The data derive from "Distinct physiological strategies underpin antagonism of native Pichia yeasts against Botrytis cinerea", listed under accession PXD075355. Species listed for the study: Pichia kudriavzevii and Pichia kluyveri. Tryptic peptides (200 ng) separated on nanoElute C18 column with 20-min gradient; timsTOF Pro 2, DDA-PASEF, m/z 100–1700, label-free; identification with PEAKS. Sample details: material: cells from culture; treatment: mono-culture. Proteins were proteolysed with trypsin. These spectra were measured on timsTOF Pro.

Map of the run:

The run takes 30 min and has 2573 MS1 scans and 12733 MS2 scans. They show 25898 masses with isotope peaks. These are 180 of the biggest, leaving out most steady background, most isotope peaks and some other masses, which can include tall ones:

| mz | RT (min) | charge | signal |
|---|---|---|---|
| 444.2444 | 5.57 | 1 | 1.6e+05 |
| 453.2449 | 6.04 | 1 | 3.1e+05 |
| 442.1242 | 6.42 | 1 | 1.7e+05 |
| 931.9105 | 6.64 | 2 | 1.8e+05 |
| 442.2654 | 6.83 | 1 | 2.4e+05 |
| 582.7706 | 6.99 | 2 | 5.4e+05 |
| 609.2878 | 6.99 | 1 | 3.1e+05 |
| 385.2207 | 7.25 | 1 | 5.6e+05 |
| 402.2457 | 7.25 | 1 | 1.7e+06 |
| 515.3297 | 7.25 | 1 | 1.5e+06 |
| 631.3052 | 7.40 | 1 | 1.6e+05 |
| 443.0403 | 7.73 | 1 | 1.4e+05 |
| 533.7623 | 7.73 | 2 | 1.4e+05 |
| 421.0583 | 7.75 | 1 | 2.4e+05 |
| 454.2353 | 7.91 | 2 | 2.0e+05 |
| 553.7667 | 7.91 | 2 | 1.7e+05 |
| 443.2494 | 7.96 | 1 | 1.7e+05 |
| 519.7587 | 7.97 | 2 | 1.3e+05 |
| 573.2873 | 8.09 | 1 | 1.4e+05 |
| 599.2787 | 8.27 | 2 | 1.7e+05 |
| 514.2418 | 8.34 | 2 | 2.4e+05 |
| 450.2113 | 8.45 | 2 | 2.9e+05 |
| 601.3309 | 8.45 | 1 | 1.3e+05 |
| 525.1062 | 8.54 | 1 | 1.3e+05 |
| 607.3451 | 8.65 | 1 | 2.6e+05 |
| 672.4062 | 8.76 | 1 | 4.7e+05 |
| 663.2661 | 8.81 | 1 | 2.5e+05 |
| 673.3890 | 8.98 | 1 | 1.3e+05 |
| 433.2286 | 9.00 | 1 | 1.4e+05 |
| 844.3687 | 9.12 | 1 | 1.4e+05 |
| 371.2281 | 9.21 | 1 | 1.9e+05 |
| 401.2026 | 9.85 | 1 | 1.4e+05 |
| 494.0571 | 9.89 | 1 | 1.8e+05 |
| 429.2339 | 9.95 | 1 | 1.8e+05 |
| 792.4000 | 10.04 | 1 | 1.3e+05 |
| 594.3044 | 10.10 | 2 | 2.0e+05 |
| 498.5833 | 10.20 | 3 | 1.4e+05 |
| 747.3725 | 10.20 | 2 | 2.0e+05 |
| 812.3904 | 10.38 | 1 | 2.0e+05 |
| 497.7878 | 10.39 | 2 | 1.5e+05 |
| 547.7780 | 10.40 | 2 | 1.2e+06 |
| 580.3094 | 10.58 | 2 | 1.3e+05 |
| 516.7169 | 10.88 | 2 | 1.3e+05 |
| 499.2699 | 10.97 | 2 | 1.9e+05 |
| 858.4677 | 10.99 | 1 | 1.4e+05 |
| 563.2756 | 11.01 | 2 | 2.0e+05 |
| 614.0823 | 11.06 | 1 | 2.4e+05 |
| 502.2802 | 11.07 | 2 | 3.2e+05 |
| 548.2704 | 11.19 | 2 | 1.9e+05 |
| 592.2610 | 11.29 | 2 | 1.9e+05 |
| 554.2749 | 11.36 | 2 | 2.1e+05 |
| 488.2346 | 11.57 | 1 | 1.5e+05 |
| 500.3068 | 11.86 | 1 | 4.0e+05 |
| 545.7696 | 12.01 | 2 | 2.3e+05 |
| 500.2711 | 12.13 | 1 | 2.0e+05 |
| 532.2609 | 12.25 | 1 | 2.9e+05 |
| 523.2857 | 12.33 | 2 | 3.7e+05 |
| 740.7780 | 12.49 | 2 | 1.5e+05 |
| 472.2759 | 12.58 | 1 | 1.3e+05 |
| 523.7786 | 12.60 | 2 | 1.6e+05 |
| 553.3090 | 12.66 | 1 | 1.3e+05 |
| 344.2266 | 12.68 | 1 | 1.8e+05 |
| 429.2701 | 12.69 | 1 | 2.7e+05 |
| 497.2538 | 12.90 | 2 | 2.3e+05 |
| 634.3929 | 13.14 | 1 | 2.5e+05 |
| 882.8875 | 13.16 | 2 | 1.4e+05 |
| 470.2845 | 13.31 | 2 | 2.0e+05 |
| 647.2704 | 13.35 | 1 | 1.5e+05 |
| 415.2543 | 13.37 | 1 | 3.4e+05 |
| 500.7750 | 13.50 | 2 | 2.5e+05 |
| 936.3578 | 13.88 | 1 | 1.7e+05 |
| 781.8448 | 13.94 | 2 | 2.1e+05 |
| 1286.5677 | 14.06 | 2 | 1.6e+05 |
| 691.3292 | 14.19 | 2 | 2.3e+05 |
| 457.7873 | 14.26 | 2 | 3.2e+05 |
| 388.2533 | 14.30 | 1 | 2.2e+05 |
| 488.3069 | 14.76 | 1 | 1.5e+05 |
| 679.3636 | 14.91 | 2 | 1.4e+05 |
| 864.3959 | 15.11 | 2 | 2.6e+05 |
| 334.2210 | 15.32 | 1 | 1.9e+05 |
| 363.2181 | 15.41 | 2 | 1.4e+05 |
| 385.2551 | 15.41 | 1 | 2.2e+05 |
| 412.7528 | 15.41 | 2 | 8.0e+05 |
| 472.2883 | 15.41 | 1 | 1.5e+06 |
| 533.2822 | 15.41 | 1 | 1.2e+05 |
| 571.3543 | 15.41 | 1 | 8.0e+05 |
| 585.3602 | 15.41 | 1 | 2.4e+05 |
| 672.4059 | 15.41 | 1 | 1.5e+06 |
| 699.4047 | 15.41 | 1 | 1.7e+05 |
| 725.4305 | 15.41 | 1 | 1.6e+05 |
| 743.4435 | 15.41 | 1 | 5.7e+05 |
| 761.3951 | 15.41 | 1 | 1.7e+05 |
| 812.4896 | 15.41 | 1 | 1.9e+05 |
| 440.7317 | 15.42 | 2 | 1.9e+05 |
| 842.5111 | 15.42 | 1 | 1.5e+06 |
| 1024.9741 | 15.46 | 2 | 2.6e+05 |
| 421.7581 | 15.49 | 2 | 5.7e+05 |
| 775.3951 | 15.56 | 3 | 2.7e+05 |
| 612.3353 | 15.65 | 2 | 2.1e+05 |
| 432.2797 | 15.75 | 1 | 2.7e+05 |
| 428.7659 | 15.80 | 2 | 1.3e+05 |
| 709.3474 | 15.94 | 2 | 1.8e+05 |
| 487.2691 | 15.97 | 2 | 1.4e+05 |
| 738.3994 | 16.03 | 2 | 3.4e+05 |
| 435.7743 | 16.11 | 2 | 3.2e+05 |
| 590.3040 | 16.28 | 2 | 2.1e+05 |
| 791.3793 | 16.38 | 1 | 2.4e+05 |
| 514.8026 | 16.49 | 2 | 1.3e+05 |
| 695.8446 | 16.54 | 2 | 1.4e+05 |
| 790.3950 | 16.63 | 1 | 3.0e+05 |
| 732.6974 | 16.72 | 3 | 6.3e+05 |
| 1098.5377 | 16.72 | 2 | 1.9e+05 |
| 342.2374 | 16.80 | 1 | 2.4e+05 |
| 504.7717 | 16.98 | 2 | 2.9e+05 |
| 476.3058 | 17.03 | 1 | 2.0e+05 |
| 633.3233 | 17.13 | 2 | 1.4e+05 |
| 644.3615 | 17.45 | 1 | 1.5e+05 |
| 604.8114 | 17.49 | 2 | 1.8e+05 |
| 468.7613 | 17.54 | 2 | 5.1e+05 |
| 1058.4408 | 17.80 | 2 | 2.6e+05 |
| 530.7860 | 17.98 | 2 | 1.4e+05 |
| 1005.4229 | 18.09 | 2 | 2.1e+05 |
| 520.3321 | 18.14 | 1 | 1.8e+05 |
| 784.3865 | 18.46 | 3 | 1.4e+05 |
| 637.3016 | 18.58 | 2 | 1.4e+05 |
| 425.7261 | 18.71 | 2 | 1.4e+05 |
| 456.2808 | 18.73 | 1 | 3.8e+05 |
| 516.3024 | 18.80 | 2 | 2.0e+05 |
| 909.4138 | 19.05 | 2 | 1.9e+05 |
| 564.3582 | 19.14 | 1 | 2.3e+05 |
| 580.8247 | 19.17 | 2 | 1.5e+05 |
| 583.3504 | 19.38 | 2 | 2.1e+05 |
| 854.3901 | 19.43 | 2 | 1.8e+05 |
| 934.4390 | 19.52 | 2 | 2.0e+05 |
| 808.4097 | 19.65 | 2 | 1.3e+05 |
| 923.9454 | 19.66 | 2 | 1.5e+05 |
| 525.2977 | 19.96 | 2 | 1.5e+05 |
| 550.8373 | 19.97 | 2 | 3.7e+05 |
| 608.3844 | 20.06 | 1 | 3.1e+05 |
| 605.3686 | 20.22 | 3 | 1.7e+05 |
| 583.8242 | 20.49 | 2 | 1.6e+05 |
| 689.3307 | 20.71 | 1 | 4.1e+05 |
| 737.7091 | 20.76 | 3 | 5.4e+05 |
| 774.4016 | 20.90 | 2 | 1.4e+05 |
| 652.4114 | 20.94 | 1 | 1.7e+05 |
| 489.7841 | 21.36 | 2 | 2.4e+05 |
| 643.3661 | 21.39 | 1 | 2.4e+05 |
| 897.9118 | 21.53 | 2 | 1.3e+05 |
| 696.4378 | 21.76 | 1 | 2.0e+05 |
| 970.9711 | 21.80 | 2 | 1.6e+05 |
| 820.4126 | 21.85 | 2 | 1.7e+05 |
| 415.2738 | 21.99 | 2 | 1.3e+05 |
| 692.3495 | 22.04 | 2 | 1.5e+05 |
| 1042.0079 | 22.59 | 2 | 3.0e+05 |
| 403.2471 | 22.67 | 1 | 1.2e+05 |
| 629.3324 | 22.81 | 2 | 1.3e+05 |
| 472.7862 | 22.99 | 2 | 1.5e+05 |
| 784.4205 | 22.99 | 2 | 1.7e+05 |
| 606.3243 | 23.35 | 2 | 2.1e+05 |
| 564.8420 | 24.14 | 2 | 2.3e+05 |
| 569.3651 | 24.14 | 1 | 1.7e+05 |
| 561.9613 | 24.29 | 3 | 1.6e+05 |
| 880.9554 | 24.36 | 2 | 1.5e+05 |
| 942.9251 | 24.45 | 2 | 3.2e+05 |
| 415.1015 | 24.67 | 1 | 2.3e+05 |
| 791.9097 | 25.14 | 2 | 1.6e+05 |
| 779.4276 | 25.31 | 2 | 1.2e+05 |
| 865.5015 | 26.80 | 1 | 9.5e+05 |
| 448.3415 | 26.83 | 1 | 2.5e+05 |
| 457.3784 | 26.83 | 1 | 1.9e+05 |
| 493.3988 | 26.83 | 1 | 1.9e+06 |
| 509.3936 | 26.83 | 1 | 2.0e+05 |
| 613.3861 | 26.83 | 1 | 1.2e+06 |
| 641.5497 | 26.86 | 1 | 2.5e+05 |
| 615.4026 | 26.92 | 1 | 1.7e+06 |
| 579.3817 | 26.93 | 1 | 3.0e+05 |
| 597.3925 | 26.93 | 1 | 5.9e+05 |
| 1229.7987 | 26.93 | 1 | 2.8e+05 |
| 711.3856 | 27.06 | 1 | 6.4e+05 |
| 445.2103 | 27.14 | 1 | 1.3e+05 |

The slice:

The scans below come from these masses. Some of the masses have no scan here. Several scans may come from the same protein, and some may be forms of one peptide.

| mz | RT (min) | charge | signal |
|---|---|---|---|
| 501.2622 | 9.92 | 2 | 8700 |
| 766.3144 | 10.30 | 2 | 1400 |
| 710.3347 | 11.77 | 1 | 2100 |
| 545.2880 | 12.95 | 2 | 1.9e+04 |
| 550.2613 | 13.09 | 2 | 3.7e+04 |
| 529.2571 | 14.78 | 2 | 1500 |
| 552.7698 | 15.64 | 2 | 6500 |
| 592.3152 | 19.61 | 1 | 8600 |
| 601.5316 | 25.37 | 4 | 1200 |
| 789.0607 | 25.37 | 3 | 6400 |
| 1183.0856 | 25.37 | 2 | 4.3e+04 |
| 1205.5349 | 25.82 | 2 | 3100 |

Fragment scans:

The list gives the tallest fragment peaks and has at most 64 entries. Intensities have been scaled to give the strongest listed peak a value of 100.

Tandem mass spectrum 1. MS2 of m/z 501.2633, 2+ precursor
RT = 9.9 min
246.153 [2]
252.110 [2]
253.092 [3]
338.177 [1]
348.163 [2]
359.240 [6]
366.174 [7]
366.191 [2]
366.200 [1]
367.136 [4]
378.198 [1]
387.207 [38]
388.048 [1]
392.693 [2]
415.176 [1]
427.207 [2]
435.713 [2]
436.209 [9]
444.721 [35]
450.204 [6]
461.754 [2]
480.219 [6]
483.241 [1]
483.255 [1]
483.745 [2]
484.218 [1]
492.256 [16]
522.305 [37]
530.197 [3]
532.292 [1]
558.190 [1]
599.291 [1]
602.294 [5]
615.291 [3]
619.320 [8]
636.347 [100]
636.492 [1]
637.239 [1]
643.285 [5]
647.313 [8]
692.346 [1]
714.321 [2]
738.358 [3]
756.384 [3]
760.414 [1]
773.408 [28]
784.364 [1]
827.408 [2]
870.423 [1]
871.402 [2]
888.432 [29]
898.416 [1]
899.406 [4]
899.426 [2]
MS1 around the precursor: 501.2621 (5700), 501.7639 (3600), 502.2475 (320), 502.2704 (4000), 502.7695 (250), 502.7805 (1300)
Candidate peptides:
#1 IDHNYIAR - 99%
From: pectin lyase (DAPK24_024760, A0AAV5R335)
Peak assignments:
246.153 [2] y2
252.110 [2] int HN
253.092 [3] int DH
338.177 [1] n/a
348.163 [2] b3-18
359.240 [6] y3
366.174 [7] b3
366.191 [2] n/a
366.200 [1] n/a
367.136 [4] int DHN
378.198 [1] n/a
387.207 [38] y6^2+
388.048 [1] n/a
392.693 [2] n/a
415.176 [1] int HNY
427.207 [2] n/a
435.713 [2] y7-18^2+
436.209 [9] y7-17^2+
444.721 [35] y7^2+
450.204 [6] n/a
461.754 [2] n/a
480.219 [6] b4
483.241 [1] n/a
483.255 [1] n/a
483.745 [2] n/a
484.218 [1] n/a
492.256 [16] precursor-18^2+
522.305 [37] y4
530.197 [3] int DHNY
532.292 [1] n/a
558.190 [1] n/a
599.291 [1] n/a
602.294 [5] n/a
615.291 [3] a5
619.320 [8] y5-17
636.347 [100] y5
636.492 [1] n/a
637.239 [1] n/a
643.285 [5] b5
647.313 [8] n/a
692.346 [1] n/a
714.321 [2] n/a
738.358 [3] b6-18
756.384 [3] y6-17
760.414 [1] n/a
773.408 [28] y6
784.364 [1] n/a
827.408 [2] b7
870.423 [1] y7-18
871.402 [2] y7-17
888.432 [29] y7
898.416 [1] n/a
899.406 [4] n/a
899.426 [2] n/a

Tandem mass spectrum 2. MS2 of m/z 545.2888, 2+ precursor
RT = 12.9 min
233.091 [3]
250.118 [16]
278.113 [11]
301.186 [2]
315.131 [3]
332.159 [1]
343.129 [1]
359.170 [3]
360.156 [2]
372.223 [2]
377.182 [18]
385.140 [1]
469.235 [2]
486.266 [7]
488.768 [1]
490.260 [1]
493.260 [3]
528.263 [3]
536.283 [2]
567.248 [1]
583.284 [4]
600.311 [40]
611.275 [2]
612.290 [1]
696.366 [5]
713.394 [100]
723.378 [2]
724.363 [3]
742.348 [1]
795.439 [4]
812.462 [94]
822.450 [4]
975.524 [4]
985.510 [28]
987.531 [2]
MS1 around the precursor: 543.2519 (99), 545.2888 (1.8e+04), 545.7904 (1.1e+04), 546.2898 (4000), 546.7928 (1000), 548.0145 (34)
Candidate peptides:
#1 NYVLNNAGPK - 99%
From: pectin lyase (DAPK24_024760, A0AAV5R335)
Peak assignments:
233.091 [3] n/a
250.118 [16] a2
278.113 [11] b2
301.186 [2] y3
315.131 [3] n/a
332.159 [1] n/a
343.129 [1] n/a
359.170 [3] b3-18
360.156 [2] b3-17
372.223 [2] y4
377.182 [18] b3
385.140 [1] n/a
469.235 [2] y5-17
486.266 [7] y5
488.768 [1] n/a
490.260 [1] b4
493.260 [3] n/a
528.263 [3] n/a
536.283 [2] precursor-18^2+
567.248 [1] n/a
583.284 [4] y6-17
600.311 [40] y6
611.275 [2] n/a
612.290 [1] n/a
696.366 [5] y7-17
713.394 [100] y7
723.378 [2] n/a
724.363 [3] n/a
742.348 [1] n/a
795.439 [4] y8-17
812.462 [94] y8
822.450 [4] n/a
975.524 [4] y9
985.510 [28] n/a
987.531 [2] n/a

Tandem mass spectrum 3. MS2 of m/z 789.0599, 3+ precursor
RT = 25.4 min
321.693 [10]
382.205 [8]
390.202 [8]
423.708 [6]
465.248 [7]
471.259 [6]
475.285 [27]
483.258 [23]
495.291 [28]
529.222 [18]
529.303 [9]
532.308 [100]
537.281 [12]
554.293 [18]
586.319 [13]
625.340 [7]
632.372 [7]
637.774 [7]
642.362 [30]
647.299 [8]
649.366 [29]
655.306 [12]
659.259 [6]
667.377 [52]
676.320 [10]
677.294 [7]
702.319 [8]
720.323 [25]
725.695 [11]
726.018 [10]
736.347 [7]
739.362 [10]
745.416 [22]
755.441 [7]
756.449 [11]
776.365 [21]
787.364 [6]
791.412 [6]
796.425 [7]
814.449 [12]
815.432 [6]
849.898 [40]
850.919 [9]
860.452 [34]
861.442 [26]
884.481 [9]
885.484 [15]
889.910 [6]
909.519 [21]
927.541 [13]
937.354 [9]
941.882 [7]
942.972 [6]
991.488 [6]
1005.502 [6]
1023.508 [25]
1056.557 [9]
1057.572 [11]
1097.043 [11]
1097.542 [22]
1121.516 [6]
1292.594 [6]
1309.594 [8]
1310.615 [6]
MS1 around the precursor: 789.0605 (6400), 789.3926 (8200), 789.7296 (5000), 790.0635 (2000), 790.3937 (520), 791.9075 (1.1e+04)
Candidate peptides:
#1 TAPNVAIFLEGNDYDNVGTNIK - 99%
From: pectin lyase (DAPK24_024760, A0AAV5R335)
Peak assignments:
321.693 [10] n/a
382.205 [8] int APNV
390.202 [8] int FLE
423.708 [6] n/a
465.248 [7] b5-18
471.259 [6] n/a
475.285 [27] y4
483.258 [23] b5
495.291 [28] int PNVAI
529.222 [18] n/a
529.303 [9] n/a
532.308 [100] y5
537.281 [12] n/a
554.293 [18] b6
586.319 [13] n/a
625.340 [7] n/a
632.372 [7] n/a
637.774 [7] n/a
642.362 [30] int PNVAIF
647.299 [8] n/a
649.366 [29] b7-18
655.306 [12] y12^2+
659.259 [6] n/a
667.377 [52] b7
676.320 [10] n/a
677.294 [7] n/a
702.319 [8] n/a
720.323 [25] n/a
725.695 [11] n/a
726.018 [10] n/a
736.347 [7] n/a
739.362 [10] n/a
745.416 [22] y7
755.441 [7] n/a
756.449 [11] n/a
776.365 [21] y14^2+
787.364 [6] n/a
791.412 [6] n/a
796.425 [7] b8-18
814.449 [12] b8
815.432 [6] n/a
849.898 [40] y15^2+
850.919 [9] n/a
860.452 [34] y8
861.442 [26] n/a
884.481 [9] n/a
885.484 [15] n/a
889.910 [6] n/a
909.519 [21] b9-18
927.541 [13] b9
937.354 [9] n/a
941.882 [7] n/a
942.972 [6] n/a
991.488 [6] y18^2+
1005.502 [6] y9-18
1023.508 [25] y9
1056.557 [9] b10
1057.572 [11] n/a
1097.043 [11] y20^2+
1097.542 [22] y20^2+ isotope
1121.516 [6] y10-17
1292.594 [6] y12-17
1309.594 [8] y12
1310.615 [6] n/a

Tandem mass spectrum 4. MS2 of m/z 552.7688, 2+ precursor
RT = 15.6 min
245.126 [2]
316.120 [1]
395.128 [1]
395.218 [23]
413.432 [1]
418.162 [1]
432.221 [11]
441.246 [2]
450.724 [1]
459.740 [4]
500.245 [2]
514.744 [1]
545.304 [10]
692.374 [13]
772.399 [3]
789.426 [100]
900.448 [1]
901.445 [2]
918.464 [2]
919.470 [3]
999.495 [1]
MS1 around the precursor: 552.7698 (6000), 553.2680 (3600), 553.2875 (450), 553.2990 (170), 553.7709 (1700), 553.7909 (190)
Candidate peptides:
#1 DAEPFIQER - 99%
From: Catalase (DAPK24_022820, A0AAV5R337)
Peak assignments:
245.126 [2] n/a
316.120 [1] n/a
395.128 [1] n/a
395.218 [23] y6^2+
413.432 [1] n/a
418.162 [1] n/a
432.221 [11] y3
441.246 [2] n/a
450.724 [1] n/a
459.740 [4] y7^2+
500.245 [2] n/a
514.744 [1] n/a
545.304 [10] y4
692.374 [13] y5
772.399 [3] y6-17
789.426 [100] y6
900.448 [1] y7-18
901.445 [2] y7-17
918.464 [2] y7
919.470 [3] n/a
999.495 [1] n/a

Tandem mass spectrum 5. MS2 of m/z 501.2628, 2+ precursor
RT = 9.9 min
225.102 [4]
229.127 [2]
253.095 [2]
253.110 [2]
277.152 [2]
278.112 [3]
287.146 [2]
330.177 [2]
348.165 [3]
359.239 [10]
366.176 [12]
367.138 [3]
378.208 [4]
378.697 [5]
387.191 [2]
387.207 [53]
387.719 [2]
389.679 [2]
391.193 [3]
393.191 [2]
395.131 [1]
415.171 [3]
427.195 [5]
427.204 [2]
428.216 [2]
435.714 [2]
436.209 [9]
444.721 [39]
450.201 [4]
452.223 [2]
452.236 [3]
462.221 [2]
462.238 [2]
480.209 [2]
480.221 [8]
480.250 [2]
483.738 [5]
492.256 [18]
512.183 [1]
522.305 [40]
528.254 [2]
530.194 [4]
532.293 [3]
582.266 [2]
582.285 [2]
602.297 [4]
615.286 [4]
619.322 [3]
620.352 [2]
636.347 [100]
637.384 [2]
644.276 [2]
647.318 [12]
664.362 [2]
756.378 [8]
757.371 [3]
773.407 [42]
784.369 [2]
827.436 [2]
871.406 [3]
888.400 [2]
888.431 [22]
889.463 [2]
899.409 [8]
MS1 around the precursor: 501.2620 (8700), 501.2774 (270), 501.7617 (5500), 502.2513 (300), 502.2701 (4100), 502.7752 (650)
Same precursor as scan 1 and at about the same time. Shared peaks include scan 1's b4, y3, y4, y5, y6, y6^2+, y7 and y7^2+.
Candidate peptides:
#1 IDHNYIAR - 99%
From: pectin lyase (DAPK24_024760, A0AAV5R335)
Peak assignments:
225.102 [4] n/a
229.127 [2] y2-17
253.095 [2] int DH
253.110 [2] n/a
277.152 [2] int YI
278.112 [3] int NY
287.146 [2] n/a
330.177 [2] n/a
348.165 [3] b3-18
359.239 [10] y3
366.176 [12] b3
367.138 [3] int DHN
378.208 [4] n/a
378.697 [5] y6-17^2+
387.191 [2] n/a
387.207 [53] y6^2+
387.719 [2] n/a
389.679 [2] n/a
391.193 [3] n/a
393.191 [2] n/a
395.131 [1] n/a
415.171 [3] int HNY
427.195 [5] n/a
427.204 [2] n/a
428.216 [2] n/a
435.714 [2] y7-18^2+
436.209 [9] y7-17^2+
444.721 [39] y7^2+
450.201 [4] n/a
452.223 [2] a4
452.236 [3] n/a
462.221 [2] n/a
462.238 [2] int NYIA
480.209 [2] n/a
480.221 [8] b4
480.250 [2] n/a
483.738 [5] n/a
492.256 [18] precursor-18^2+
512.183 [1] n/a
522.305 [40] y4
528.254 [2] int HNYI
530.194 [4] n/a
532.293 [3] n/a
582.266 [2] n/a
582.285 [2] n/a
602.297 [4] n/a
615.286 [4] n/a
619.322 [3] y5-17
620.352 [2] n/a
636.347 [100] y5
637.384 [2] n/a
644.276 [2] n/a
647.318 [12] n/a
664.362 [2] n/a
756.378 [8] n/a
757.371 [3] n/a
773.407 [42] y6
784.369 [2] n/a
827.436 [2] n/a
871.406 [3] y7-17
888.400 [2] n/a
888.431 [22] y7
889.463 [2] n/a
899.409 [8] n/a

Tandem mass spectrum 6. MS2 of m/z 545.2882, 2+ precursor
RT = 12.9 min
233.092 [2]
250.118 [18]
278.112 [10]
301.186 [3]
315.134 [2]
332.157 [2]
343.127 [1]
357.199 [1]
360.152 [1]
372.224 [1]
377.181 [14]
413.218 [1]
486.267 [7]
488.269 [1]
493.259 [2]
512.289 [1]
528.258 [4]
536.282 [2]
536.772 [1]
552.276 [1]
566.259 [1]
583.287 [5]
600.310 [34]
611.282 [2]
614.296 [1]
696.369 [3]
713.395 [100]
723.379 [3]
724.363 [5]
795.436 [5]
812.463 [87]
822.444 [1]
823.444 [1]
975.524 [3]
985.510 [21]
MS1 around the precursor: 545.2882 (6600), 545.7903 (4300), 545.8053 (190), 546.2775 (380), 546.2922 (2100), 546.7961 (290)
Same precursor as scan 2 and at about the same time. Recurring here: that scan's b3, y3, y4, y5, y6, y7, y8 and y9.
Candidate peptides:
#1 NYVLNNAGPK - 99%
From: pectin lyase (DAPK24_024760, A0AAV5R335)
Peak assignments:
233.092 [2] n/a
250.118 [18] a2
278.112 [10] b2
301.186 [3] y3
315.134 [2] n/a
332.157 [2] n/a
343.127 [1] n/a
357.199 [1] y7^2+
360.152 [1] b3-17
372.224 [1] y4
377.181 [14] b3
413.218 [1] n/a
486.267 [7] y5
488.269 [1] y9^2+
493.259 [2] n/a
512.289 [1] n/a
528.258 [4] n/a
536.282 [2] precursor-18^2+
536.772 [1] precursor-17^2+
552.276 [1] n/a
566.259 [1] n/a
583.287 [5] y6-17
600.310 [34] y6
611.282 [2] n/a
614.296 [1] n/a
696.369 [3] y7-17
713.395 [100] y7
723.379 [3] n/a
724.363 [5] n/a
795.436 [5] y8-17
812.463 [87] y8
822.444 [1] n/a
823.444 [1] n/a
975.524 [3] y9
985.510 [21] n/a

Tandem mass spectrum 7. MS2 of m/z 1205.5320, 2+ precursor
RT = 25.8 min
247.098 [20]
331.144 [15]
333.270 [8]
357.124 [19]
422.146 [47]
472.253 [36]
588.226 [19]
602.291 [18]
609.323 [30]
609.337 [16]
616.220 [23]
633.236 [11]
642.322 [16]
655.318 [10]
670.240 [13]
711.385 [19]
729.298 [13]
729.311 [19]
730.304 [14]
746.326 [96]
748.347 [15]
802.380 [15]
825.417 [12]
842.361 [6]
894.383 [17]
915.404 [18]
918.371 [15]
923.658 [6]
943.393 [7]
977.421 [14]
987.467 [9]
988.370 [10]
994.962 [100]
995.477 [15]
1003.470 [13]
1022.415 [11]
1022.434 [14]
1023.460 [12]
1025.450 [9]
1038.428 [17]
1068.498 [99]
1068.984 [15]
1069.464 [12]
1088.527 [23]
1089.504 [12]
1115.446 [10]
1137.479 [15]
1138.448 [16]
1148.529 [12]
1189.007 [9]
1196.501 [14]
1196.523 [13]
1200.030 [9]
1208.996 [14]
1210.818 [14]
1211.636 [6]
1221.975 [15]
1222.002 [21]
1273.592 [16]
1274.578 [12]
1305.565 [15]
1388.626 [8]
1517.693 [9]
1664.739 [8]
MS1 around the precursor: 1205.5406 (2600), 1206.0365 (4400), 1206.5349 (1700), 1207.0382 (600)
Candidate peptides:
#1 NC(+57.02)FPNIFEDGQTYNTFTVDK - 99%
From: pectin lyase (DAPK24_024760, A0AAV5R335)
Peak assignments:
247.098 [20] n/a
331.144 [15] n/a
333.270 [8] n/a
357.124 [19] n/a
422.146 [47] b3
472.253 [36] int FPNI
588.226 [19] n/a
602.291 [18] n/a
609.323 [30] y5
609.337 [16] n/a
616.220 [23] b5-17
633.236 [11] b5
642.322 [16] n/a
655.318 [10] n/a
670.240 [13] n/a
711.385 [19] n/a
729.298 [13] b6-17
729.311 [19] n/a
730.304 [14] n/a
746.326 [96] b6
748.347 [15] n/a
802.380 [15] n/a
825.417 [12] n/a
842.361 [6] n/a
894.383 [17] n/a
915.404 [18] n/a
918.371 [15] n/a
923.658 [6] n/a
943.393 [7] n/a
977.421 [14] n/a
987.467 [9] y8
988.370 [10] n/a
994.962 [100] y17^2+
995.477 [15] n/a
1003.470 [13] n/a
1022.415 [11] n/a
1022.434 [14] b8
1023.460 [12] n/a
1025.450 [9] n/a
1038.428 [17] n/a
1068.498 [99] y18^2+
1068.984 [15] n/a
1069.464 [12] n/a
1088.527 [23] y9
1089.504 [12] n/a
1115.446 [10] n/a
1137.479 [15] b9
1138.448 [16] n/a
1148.529 [12] y19^2+
1189.007 [9] n/a
1196.501 [14] n/a
1196.523 [13] precursor-18^2+
1200.030 [9] n/a
1208.996 [14] n/a
1210.818 [14] n/a
1211.636 [6] n/a
1221.975 [15] n/a
1222.002 [21] n/a
1273.592 [16] y11
1274.578 [12] n/a
1305.565 [15] n/a
1388.626 [8] y12
1517.693 [9] y13
1664.739 [8] y14

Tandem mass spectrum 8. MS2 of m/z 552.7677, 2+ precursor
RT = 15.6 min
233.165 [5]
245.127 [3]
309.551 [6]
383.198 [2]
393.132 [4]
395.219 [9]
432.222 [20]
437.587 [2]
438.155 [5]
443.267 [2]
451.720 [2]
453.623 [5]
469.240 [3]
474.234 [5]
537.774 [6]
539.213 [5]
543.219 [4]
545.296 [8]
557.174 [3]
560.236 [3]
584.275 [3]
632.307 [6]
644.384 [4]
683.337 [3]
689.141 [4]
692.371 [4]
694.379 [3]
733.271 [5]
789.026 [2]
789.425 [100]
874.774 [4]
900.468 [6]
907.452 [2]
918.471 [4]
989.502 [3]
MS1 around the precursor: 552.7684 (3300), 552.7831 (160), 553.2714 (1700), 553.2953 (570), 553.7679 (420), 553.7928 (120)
The same precursor as scan 4 and at about the same time. Shared peaks include scan 4's y3, y4, y5, y6, y6^2+ and y7.
Candidate peptides:
#1 DAEPFIQER - 99%
From: Catalase (DAPK24_022820, A0AAV5R337)
Peak assignments:
233.165 [5] n/a
245.127 [3] int PF
309.551 [6] n/a
383.198 [2] n/a
393.132 [4] n/a
395.219 [9] y6^2+
432.222 [20] y3
437.587 [2] n/a
438.155 [5] n/a
443.267 [2] n/a
451.720 [2] n/a
453.623 [5] n/a
469.240 [3] n/a
474.234 [5] n/a
537.774 [6] n/a
539.213 [5] n/a
543.219 [4] n/a
545.296 [8] y4
557.174 [3] n/a
560.236 [3] b5
584.275 [3] n/a
632.307 [6] n/a
644.384 [4] n/a
683.337 [3] n/a
689.141 [4] n/a
692.371 [4] y5
694.379 [3] n/a
733.271 [5] n/a
789.026 [2] n/a
789.425 [100] y6
874.774 [4] n/a
900.468 [6] y7-18
907.452 [2] n/a
918.471 [4] y7
989.502 [3] y8

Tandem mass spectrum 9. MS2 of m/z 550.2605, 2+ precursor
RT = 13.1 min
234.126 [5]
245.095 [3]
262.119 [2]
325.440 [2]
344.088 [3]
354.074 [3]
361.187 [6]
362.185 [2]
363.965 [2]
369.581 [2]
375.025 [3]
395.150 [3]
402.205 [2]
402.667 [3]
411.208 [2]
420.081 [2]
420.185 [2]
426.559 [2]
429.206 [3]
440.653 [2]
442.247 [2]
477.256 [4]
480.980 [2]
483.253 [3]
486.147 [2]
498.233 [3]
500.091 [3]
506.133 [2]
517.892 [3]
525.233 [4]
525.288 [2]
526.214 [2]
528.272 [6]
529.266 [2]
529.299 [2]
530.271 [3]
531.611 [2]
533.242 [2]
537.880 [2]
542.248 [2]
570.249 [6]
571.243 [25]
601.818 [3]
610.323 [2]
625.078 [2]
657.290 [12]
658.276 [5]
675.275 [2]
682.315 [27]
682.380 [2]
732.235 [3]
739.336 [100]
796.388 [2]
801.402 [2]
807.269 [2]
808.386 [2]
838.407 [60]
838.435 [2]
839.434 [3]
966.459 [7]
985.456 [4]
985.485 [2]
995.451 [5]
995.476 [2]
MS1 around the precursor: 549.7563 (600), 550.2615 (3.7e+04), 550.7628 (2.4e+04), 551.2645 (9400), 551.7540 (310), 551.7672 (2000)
Candidate peptides:
#1 NFVGGSAEYR - 90%
From: pectin lyase (DAPK24_024760, A0AAV5R335)
Peak assignments:
234.126 [5] a2
245.095 [3] b2-17
262.119 [2] b2
325.440 [2] n/a
344.088 [3] n/a
354.074 [3] n/a
361.187 [6] b3
362.185 [2] n/a
363.965 [2] n/a
369.581 [2] n/a
375.025 [3] n/a
395.150 [3] n/a
402.205 [2] n/a
402.667 [3] n/a
411.208 [2] n/a
420.081 [2] n/a
420.185 [2] n/a
426.559 [2] n/a
429.206 [3] n/a
440.653 [2] n/a
442.247 [2] n/a
477.256 [4] n/a
480.980 [2] n/a
483.253 [3] n/a
486.147 [2] n/a
498.233 [3] n/a
500.091 [3] n/a
506.133 [2] n/a
517.892 [3] n/a
525.233 [4] n/a
525.288 [2] n/a
526.214 [2] n/a
528.272 [6] n/a
529.266 [2] n/a
529.299 [2] n/a
530.271 [3] n/a
531.611 [2] n/a
533.242 [2] n/a
537.880 [2] n/a
542.248 [2] n/a
570.249 [6] n/a
571.243 [25] n/a
601.818 [3] n/a
610.323 [2] n/a
625.078 [2] n/a
657.290 [12] n/a
658.276 [5] n/a
675.275 [2] n/a
682.315 [27] y6
682.380 [2] n/a
732.235 [3] n/a
739.336 [100] y7
796.388 [2] n/a
801.402 [2] n/a
807.269 [2] n/a
808.386 [2] n/a
838.407 [60] y8
838.435 [2] n/a
839.434 [3] n/a
966.459 [7] n/a
985.456 [4] n/a
985.485 [2] y9
995.451 [5] n/a
995.476 [2] n/a

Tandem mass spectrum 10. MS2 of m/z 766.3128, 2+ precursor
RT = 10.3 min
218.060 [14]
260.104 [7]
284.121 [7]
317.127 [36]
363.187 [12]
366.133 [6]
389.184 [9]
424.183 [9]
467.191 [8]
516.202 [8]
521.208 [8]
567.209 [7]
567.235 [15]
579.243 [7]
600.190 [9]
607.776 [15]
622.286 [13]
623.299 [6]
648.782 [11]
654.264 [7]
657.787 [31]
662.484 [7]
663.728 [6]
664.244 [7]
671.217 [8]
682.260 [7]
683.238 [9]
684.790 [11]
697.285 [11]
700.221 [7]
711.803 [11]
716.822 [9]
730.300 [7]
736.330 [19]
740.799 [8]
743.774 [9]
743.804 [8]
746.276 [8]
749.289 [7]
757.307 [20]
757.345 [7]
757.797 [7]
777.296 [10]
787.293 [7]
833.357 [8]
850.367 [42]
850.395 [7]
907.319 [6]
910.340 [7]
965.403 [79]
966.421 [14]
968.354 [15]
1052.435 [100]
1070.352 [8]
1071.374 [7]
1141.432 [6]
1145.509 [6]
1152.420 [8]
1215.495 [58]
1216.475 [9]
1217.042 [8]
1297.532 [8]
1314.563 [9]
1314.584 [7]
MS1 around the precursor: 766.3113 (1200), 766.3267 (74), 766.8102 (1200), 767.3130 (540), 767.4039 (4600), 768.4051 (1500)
Candidate peptides:
#1 GC(+57.02)VYSDNNC(+57.02)VDTK - 99%
From: pectin lyase (DAPK24_024760, A0AAV5R335)
Peak assignments:
218.060 [14] b2
260.104 [7] int C(+57.02)V
284.121 [7] n/a
317.127 [36] b3
363.187 [12] y3
366.133 [6] n/a
389.184 [9] n/a
424.183 [9] n/a
467.191 [8] n/a
516.202 [8] n/a
521.208 [8] n/a
567.209 [7] n/a
567.235 [15] n/a
579.243 [7] n/a
600.190 [9] n/a
607.776 [15] n/a
622.286 [13] y5
623.299 [6] n/a
648.782 [11] y11-18^2+
654.264 [7] n/a
657.787 [31] y11^2+
662.484 [7] n/a
663.728 [6] n/a
664.244 [7] b6-18
671.217 [8] n/a
682.260 [7] b6
683.238 [9] n/a
684.790 [11] n/a
697.285 [11] n/a
700.221 [7] n/a
711.803 [11] n/a
716.822 [9] n/a
730.300 [7] n/a
736.330 [19] y6
740.799 [8] n/a
743.774 [9] n/a
743.804 [8] n/a
746.276 [8] n/a
749.289 [7] n/a
757.307 [20] precursor-18^2+
757.345 [7] n/a
757.797 [7] precursor-17^2+
777.296 [10] n/a
787.293 [7] n/a
833.357 [8] y7-17
850.367 [42] y7
850.395 [7] n/a
907.319 [6] n/a
910.340 [7] b8
965.403 [79] y8
966.421 [14] n/a
968.354 [15] n/a
1052.435 [100] y9
1070.352 [8] b9
1071.374 [7] n/a
1141.432 [6] n/a
1145.509 [6] n/a
1152.420 [8] b10-17
1215.495 [58] y10
1216.475 [9] n/a
1217.042 [8] n/a
1297.532 [8] y11-17
1314.563 [9] y11
1314.584 [7] n/a

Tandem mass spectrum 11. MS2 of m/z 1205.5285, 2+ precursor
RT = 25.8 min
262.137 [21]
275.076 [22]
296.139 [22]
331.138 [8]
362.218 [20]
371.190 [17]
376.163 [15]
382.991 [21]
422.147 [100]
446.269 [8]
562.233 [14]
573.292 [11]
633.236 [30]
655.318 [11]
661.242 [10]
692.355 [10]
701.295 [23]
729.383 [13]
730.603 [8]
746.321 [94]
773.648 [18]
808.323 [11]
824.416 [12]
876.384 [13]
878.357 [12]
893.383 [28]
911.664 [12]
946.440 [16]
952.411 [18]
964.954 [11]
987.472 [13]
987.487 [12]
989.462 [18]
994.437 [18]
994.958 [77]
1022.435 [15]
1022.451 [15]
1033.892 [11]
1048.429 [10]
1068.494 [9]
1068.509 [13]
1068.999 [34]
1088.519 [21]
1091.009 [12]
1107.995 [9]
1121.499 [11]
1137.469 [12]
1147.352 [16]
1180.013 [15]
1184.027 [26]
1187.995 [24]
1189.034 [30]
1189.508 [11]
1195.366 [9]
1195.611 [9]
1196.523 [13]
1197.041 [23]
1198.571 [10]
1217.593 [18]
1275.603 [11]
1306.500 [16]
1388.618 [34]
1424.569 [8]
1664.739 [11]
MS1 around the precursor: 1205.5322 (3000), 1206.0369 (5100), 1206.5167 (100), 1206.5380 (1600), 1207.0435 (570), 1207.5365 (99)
The same precursor as scan 7 and at about the same time. Recurring here: scan 7's b8, b9, y8, y9, y12, y14, y17^2+ and y18^2+.
Candidate peptides:
#1 NC(+57.02)FPNIFEDGQTYNTFTVDK - 90%
From: pectin lyase (DAPK24_024760, A0AAV5R335)
Peak assignments:
262.137 [21] y2
275.076 [22] b2
296.139 [22] n/a
331.138 [8] n/a
362.218 [20] n/a
371.190 [17] n/a
376.163 [15] n/a
382.991 [21] n/a
422.147 [100] b3
446.269 [8] n/a
562.233 [14] n/a
573.292 [11] n/a
633.236 [30] b5
655.318 [11] n/a
661.242 [10] n/a
692.355 [10] y6-18
701.295 [23] n/a
729.383 [13] n/a
730.603 [8] n/a
746.321 [94] b6
773.648 [18] n/a
808.323 [11] n/a
824.416 [12] y7
876.384 [13] b7-17
878.357 [12] n/a
893.383 [28] b7
911.664 [12] n/a
946.440 [16] y16^2+
952.411 [18] n/a
964.954 [11] n/a
987.472 [13] y8
987.487 [12] n/a
989.462 [18] n/a
994.437 [18] a8
994.958 [77] y17^2+
1022.435 [15] b8
1022.451 [15] n/a
1033.892 [11] n/a
1048.429 [10] n/a
1068.494 [9] y18^2+
1068.509 [13] n/a
1068.999 [34] n/a
1088.519 [21] y9
1091.009 [12] n/a
1107.995 [9] n/a
1121.499 [11] n/a
1137.469 [12] b9
1147.352 [16] n/a
1180.013 [15] n/a
1184.027 [26] n/a
1187.995 [24] n/a
1189.034 [30] n/a
1189.508 [11] n/a
1195.366 [9] n/a
1195.611 [9] n/a
1196.523 [13] precursor-18^2+
1197.041 [23] precursor-17^2+
1198.571 [10] y10-18
1217.593 [18] n/a
1275.603 [11] n/a
1306.500 [16] n/a
1388.618 [34] y12
1424.569 [8] n/a
1664.739 [11] y14

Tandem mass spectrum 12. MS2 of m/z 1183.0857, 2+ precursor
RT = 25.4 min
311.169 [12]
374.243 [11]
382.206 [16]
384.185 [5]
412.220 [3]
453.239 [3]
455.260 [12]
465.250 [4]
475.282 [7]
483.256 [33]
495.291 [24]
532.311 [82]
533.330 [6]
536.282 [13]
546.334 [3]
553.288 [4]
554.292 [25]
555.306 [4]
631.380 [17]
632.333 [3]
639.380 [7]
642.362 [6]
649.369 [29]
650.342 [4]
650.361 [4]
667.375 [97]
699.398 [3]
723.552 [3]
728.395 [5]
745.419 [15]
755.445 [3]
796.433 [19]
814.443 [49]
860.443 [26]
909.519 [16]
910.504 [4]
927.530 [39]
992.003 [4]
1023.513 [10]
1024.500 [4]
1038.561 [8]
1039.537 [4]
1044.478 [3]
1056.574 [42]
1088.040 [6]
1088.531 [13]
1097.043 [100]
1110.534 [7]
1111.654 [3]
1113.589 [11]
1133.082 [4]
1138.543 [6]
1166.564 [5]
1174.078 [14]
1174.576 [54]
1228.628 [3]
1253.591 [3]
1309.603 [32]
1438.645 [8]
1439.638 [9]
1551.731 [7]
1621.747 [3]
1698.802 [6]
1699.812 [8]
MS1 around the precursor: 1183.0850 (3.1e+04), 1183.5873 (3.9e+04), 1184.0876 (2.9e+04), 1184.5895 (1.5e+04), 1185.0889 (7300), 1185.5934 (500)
The same neutral mass as scan 3, in a different charge state and at about the same time. Shared peaks include scan 3's b10, y4, y5, y7, y8, y9, y12 and y20^2+.
Candidate peptides:
#1 TAPNVAIFLEGNDYDNVGTNIK - 99%
From: pectin lyase (DAPK24_024760, A0AAV5R335)
Peak assignments:
311.169 [12] int PNV
374.243 [11] y3
382.206 [16] int APNV
384.185 [5] b4
412.220 [3] n/a
453.239 [3] n/a
455.260 [12] a5
465.250 [4] b5-18
475.282 [7] y4
483.256 [33] b5
495.291 [24] int PNVAI
532.311 [82] y5
533.330 [6] n/a
536.282 [13] b6-18
546.334 [3] n/a
553.288 [4] n/a
554.292 [25] b6
555.306 [4] n/a
631.380 [17] y6
632.333 [3] n/a
639.380 [7] a7
642.362 [6] int PNVAIF
649.369 [29] b7-18
650.342 [4] b7-17
650.361 [4] n/a
667.375 [97] b7
699.398 [3] n/a
723.552 [3] n/a
728.395 [5] y7-17
745.419 [15] y7
755.445 [3] n/a
796.433 [19] b8-18
814.443 [49] b8
860.443 [26] y8
909.519 [16] b9-18
910.504 [4] b9-17
927.530 [39] b9
992.003 [4] n/a
1023.513 [10] y9
1024.500 [4] n/a
1038.561 [8] b10-18
1039.537 [4] b10-17
1044.478 [3] n/a
1056.574 [42] b10
1088.040 [6] y20-18^2+
1088.531 [13] y20-17^2+
1097.043 [100] y20^2+
1110.534 [7] n/a
1111.654 [3] n/a
1113.589 [11] b11
1133.082 [4] n/a
1138.543 [6] y10
1166.564 [5] n/a
1174.078 [14] precursor-18^2+
1174.576 [54] precursor-17^2+
1228.628 [3] n/a
1253.591 [3] n/a
1309.603 [32] y12
1438.645 [8] y13
1439.638 [9] y13 isotope
1551.731 [7] y14
1621.747 [3] n/a
1698.802 [6] y15
1699.812 [8] y15 isotope

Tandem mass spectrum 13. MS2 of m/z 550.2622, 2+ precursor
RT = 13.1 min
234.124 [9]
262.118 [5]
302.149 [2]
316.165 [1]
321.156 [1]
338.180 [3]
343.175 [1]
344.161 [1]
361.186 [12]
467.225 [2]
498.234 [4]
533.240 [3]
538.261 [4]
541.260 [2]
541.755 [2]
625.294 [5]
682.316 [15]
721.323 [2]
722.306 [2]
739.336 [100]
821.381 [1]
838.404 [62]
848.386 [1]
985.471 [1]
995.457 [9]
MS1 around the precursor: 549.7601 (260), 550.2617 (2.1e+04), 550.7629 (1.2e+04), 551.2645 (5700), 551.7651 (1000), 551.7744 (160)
Same precursor as scan 9 and at about the same time. Shared peaks include scan 9's b2, b3, y6, y7, y8 and y9.
Candidate peptides:
#1 NFVGGSAEYR - 99%
From: pectin lyase (DAPK24_024760, A0AAV5R335)
Peak assignments:
234.124 [9] a2
262.118 [5] b2
302.149 [2] n/a
316.165 [1] n/a
321.156 [1] y2-17
338.180 [3] y2
343.175 [1] b3-18
344.161 [1] b3-17
361.186 [12] b3
467.225 [2] y3
498.234 [4] n/a
533.240 [3] n/a
538.261 [4] y4
541.260 [2] precursor-18^2+
541.755 [2] n/a
625.294 [5] y5
682.316 [15] y6
721.323 [2] y7-18
722.306 [2] y7-17
739.336 [100] y7
821.381 [1] y8-17
838.404 [62] y8
848.386 [1] n/a
985.471 [1] y9
995.457 [9] n/a

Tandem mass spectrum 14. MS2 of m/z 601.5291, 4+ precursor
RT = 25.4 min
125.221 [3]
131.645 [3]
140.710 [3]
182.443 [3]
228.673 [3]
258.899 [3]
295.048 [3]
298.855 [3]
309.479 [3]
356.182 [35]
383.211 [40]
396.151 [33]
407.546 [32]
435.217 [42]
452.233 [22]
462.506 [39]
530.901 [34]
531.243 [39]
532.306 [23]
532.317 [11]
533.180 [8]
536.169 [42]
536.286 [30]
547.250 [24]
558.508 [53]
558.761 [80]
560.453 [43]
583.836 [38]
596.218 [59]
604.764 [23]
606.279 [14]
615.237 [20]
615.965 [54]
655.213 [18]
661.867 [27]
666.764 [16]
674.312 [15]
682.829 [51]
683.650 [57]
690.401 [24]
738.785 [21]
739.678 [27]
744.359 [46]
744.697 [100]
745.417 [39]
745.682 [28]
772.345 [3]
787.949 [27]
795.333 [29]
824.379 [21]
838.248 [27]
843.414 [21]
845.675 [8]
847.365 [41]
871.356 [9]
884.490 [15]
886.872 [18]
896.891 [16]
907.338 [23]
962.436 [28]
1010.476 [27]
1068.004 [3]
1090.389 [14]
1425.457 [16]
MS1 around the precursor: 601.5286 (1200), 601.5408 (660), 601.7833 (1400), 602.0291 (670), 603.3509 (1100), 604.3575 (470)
Candidate peptides:
#1 TAPNVAIFLEGNDYDNVGTNIK with a calcium ion in place of two protons (+37.947 Da); the site is not settled - 40%
From: pectin lyase (DAPK24_024760, A0AAV5R335), if the peptide is right
Peak assignments:
125.221 [3] n/a
131.645 [3] n/a
140.710 [3] n/a
182.443 [3] n/a
228.673 [3] n/a
258.899 [3] n/a
295.048 [3] n/a
298.855 [3] n/a
309.479 [3] n/a
356.182 [35] n/a
383.211 [40] n/a
396.151 [33] n/a
407.546 [32] n/a
435.217 [42] n/a
452.233 [22] n/a
462.506 [39] n/a
530.901 [34] n/a
531.243 [39] n/a
532.306 [23] y5
532.317 [11] n/a
533.180 [8] n/a
536.169 [42] n/a
536.286 [30] b6-18
547.250 [24] n/a
558.508 [53] y20^4+
558.761 [80] y20^4+ isotope
560.453 [43] n/a
583.836 [38] n/a
596.218 [59] n/a
604.764 [23] n/a
606.279 [14] n/a
615.237 [20] n/a
615.965 [54] n/a
655.213 [18] n/a
661.867 [27] n/a
666.764 [16] n/a
674.312 [15] n/a
682.829 [51] n/a
683.650 [57] n/a
690.401 [24] n/a
738.785 [21] y13^2+
739.678 [27] n/a
744.359 [46] n/a
744.697 [100] n/a
745.417 [39] y7
745.682 [28] n/a
772.345 [3] n/a
787.949 [27] n/a
795.333 [29] y14^2+
824.379 [21] n/a
838.248 [27] n/a
843.414 [21] y8-17
845.675 [8] n/a
847.365 [41] n/a
871.356 [9] n/a
884.490 [15] n/a
886.872 [18] n/a
896.891 [16] n/a
907.338 [23] n/a
962.436 [28] n/a
1010.476 [27] y18^2+
1068.004 [3] n/a
1090.389 [14] n/a
1425.457 [16] n/a

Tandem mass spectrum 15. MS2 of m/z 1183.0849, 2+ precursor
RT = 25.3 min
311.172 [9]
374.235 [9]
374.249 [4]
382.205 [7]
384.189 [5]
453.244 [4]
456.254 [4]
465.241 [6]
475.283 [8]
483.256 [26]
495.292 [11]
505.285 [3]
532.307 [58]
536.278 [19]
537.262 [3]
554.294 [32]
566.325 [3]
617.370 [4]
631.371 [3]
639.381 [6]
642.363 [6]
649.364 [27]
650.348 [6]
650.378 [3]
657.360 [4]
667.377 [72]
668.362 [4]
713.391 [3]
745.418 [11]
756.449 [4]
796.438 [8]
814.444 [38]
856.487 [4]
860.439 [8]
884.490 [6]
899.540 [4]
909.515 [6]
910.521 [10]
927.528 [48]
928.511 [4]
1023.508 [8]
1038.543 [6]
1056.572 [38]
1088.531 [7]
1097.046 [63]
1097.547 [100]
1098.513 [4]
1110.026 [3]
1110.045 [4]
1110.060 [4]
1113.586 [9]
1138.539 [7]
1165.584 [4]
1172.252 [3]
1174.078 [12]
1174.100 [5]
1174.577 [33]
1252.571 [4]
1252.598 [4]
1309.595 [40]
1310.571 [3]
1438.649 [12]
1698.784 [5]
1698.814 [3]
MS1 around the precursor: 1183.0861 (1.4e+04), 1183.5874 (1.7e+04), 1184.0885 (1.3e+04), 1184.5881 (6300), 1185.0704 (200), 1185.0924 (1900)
The same precursor as scan 12 and at about the same time. Recurring here: that scan's y7, y8, y9, y10, y12, y13, y15 and y20^2+.
Candidate peptides:
#1 TAPNVAIFLEGNDYDNVGTNIK - 99%
From: pectin lyase (DAPK24_024760, A0AAV5R335)
Peak assignments:
311.172 [9] int PNV
374.235 [9] y3
374.249 [4] n/a
382.205 [7] int APNV
384.189 [5] b4
453.244 [4] n/a
456.254 [4] n/a
465.241 [6] b5-18
475.283 [8] y4
483.256 [26] b5
495.292 [11] int PNVAI
505.285 [3] n/a
532.307 [58] y5
536.278 [19] b6-18
537.262 [3] b6-17
554.294 [32] b6
566.325 [3] n/a
617.370 [4] n/a
631.371 [3] y6
639.381 [6] a7
642.363 [6] int PNVAIF
649.364 [27] b7-18
650.348 [6] b7-17
650.378 [3] n/a
657.360 [4] n/a
667.377 [72] b7
668.362 [4] n/a
713.391 [3] n/a
745.418 [11] y7
756.449 [4] n/a
796.438 [8] b8-18
814.444 [38] b8
856.487 [4] n/a
860.439 [8] y8
884.490 [6] n/a
899.540 [4] n/a
909.515 [6] b9-18
910.521 [10] b9-17
927.528 [48] b9
928.511 [4] n/a
1023.508 [8] y9
1038.543 [6] b10-18
1056.572 [38] b10
1088.531 [7] y20-17^2+
1097.046 [63] y20^2+
1097.547 [100] y20^2+ isotope
1098.513 [4] n/a
1110.026 [3] n/a
1110.045 [4] n/a
1110.060 [4] n/a
1113.586 [9] b11
1138.539 [7] y10
1165.584 [4] n/a
1172.252 [3] n/a
1174.078 [12] precursor-18^2+
1174.100 [5] n/a
1174.577 [33] precursor-17^2+
1252.571 [4] y11
1252.598 [4] n/a
1309.595 [40] y12
1310.571 [3] n/a
1438.649 [12] y13
1698.784 [5] y15
1698.814 [3] n/a

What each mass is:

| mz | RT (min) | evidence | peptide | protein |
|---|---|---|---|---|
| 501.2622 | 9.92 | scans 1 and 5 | IDHNYIAR | pectin lyase (A0AAV5R335) |
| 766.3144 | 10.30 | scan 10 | GC(+57.02)VYSDNNC(+57.02)VDTK | pectin lyase (A0AAV5R335) |
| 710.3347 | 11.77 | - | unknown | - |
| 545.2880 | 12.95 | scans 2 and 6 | NYVLNNAGPK | pectin lyase (A0AAV5R335) |
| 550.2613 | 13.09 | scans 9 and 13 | NFVGGSAEYR | pectin lyase (A0AAV5R335) |
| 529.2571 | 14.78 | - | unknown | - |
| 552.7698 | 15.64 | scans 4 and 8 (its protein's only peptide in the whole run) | DAEPFIQER | Catalase (A0AAV5R337) (rests on one peptide) |
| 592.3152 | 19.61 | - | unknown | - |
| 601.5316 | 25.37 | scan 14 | TAPNVAIFLEGNDYDNVGTNIK with a calcium ion in place of two protons (+37.947 Da); the site is not settled (only a guess) | pectin lyase (A0AAV5R335), if the peptide is right |
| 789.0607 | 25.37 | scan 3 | TAPNVAIFLEGNDYDNVGTNIK | pectin lyase (A0AAV5R335) |
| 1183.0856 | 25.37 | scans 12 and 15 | TAPNVAIFLEGNDYDNVGTNIK | pectin lyase (A0AAV5R335) |
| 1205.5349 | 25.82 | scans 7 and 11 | NC(+57.02)FPNIFEDGQTYNTFTVDK | pectin lyase (A0AAV5R335) |

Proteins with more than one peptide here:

- Scans 1, 2, 3, 5, 6, 7, 9, 10, 11, 12, 13 and 15: 6 peptides of pectin lyase (DAPK24_024760, A0AAV5R335). These scans cover residues 86-98, 190-197, 293-314, 350-369, 382-391 and 400-409 of its 409 residues. Scan 14 may belong here too.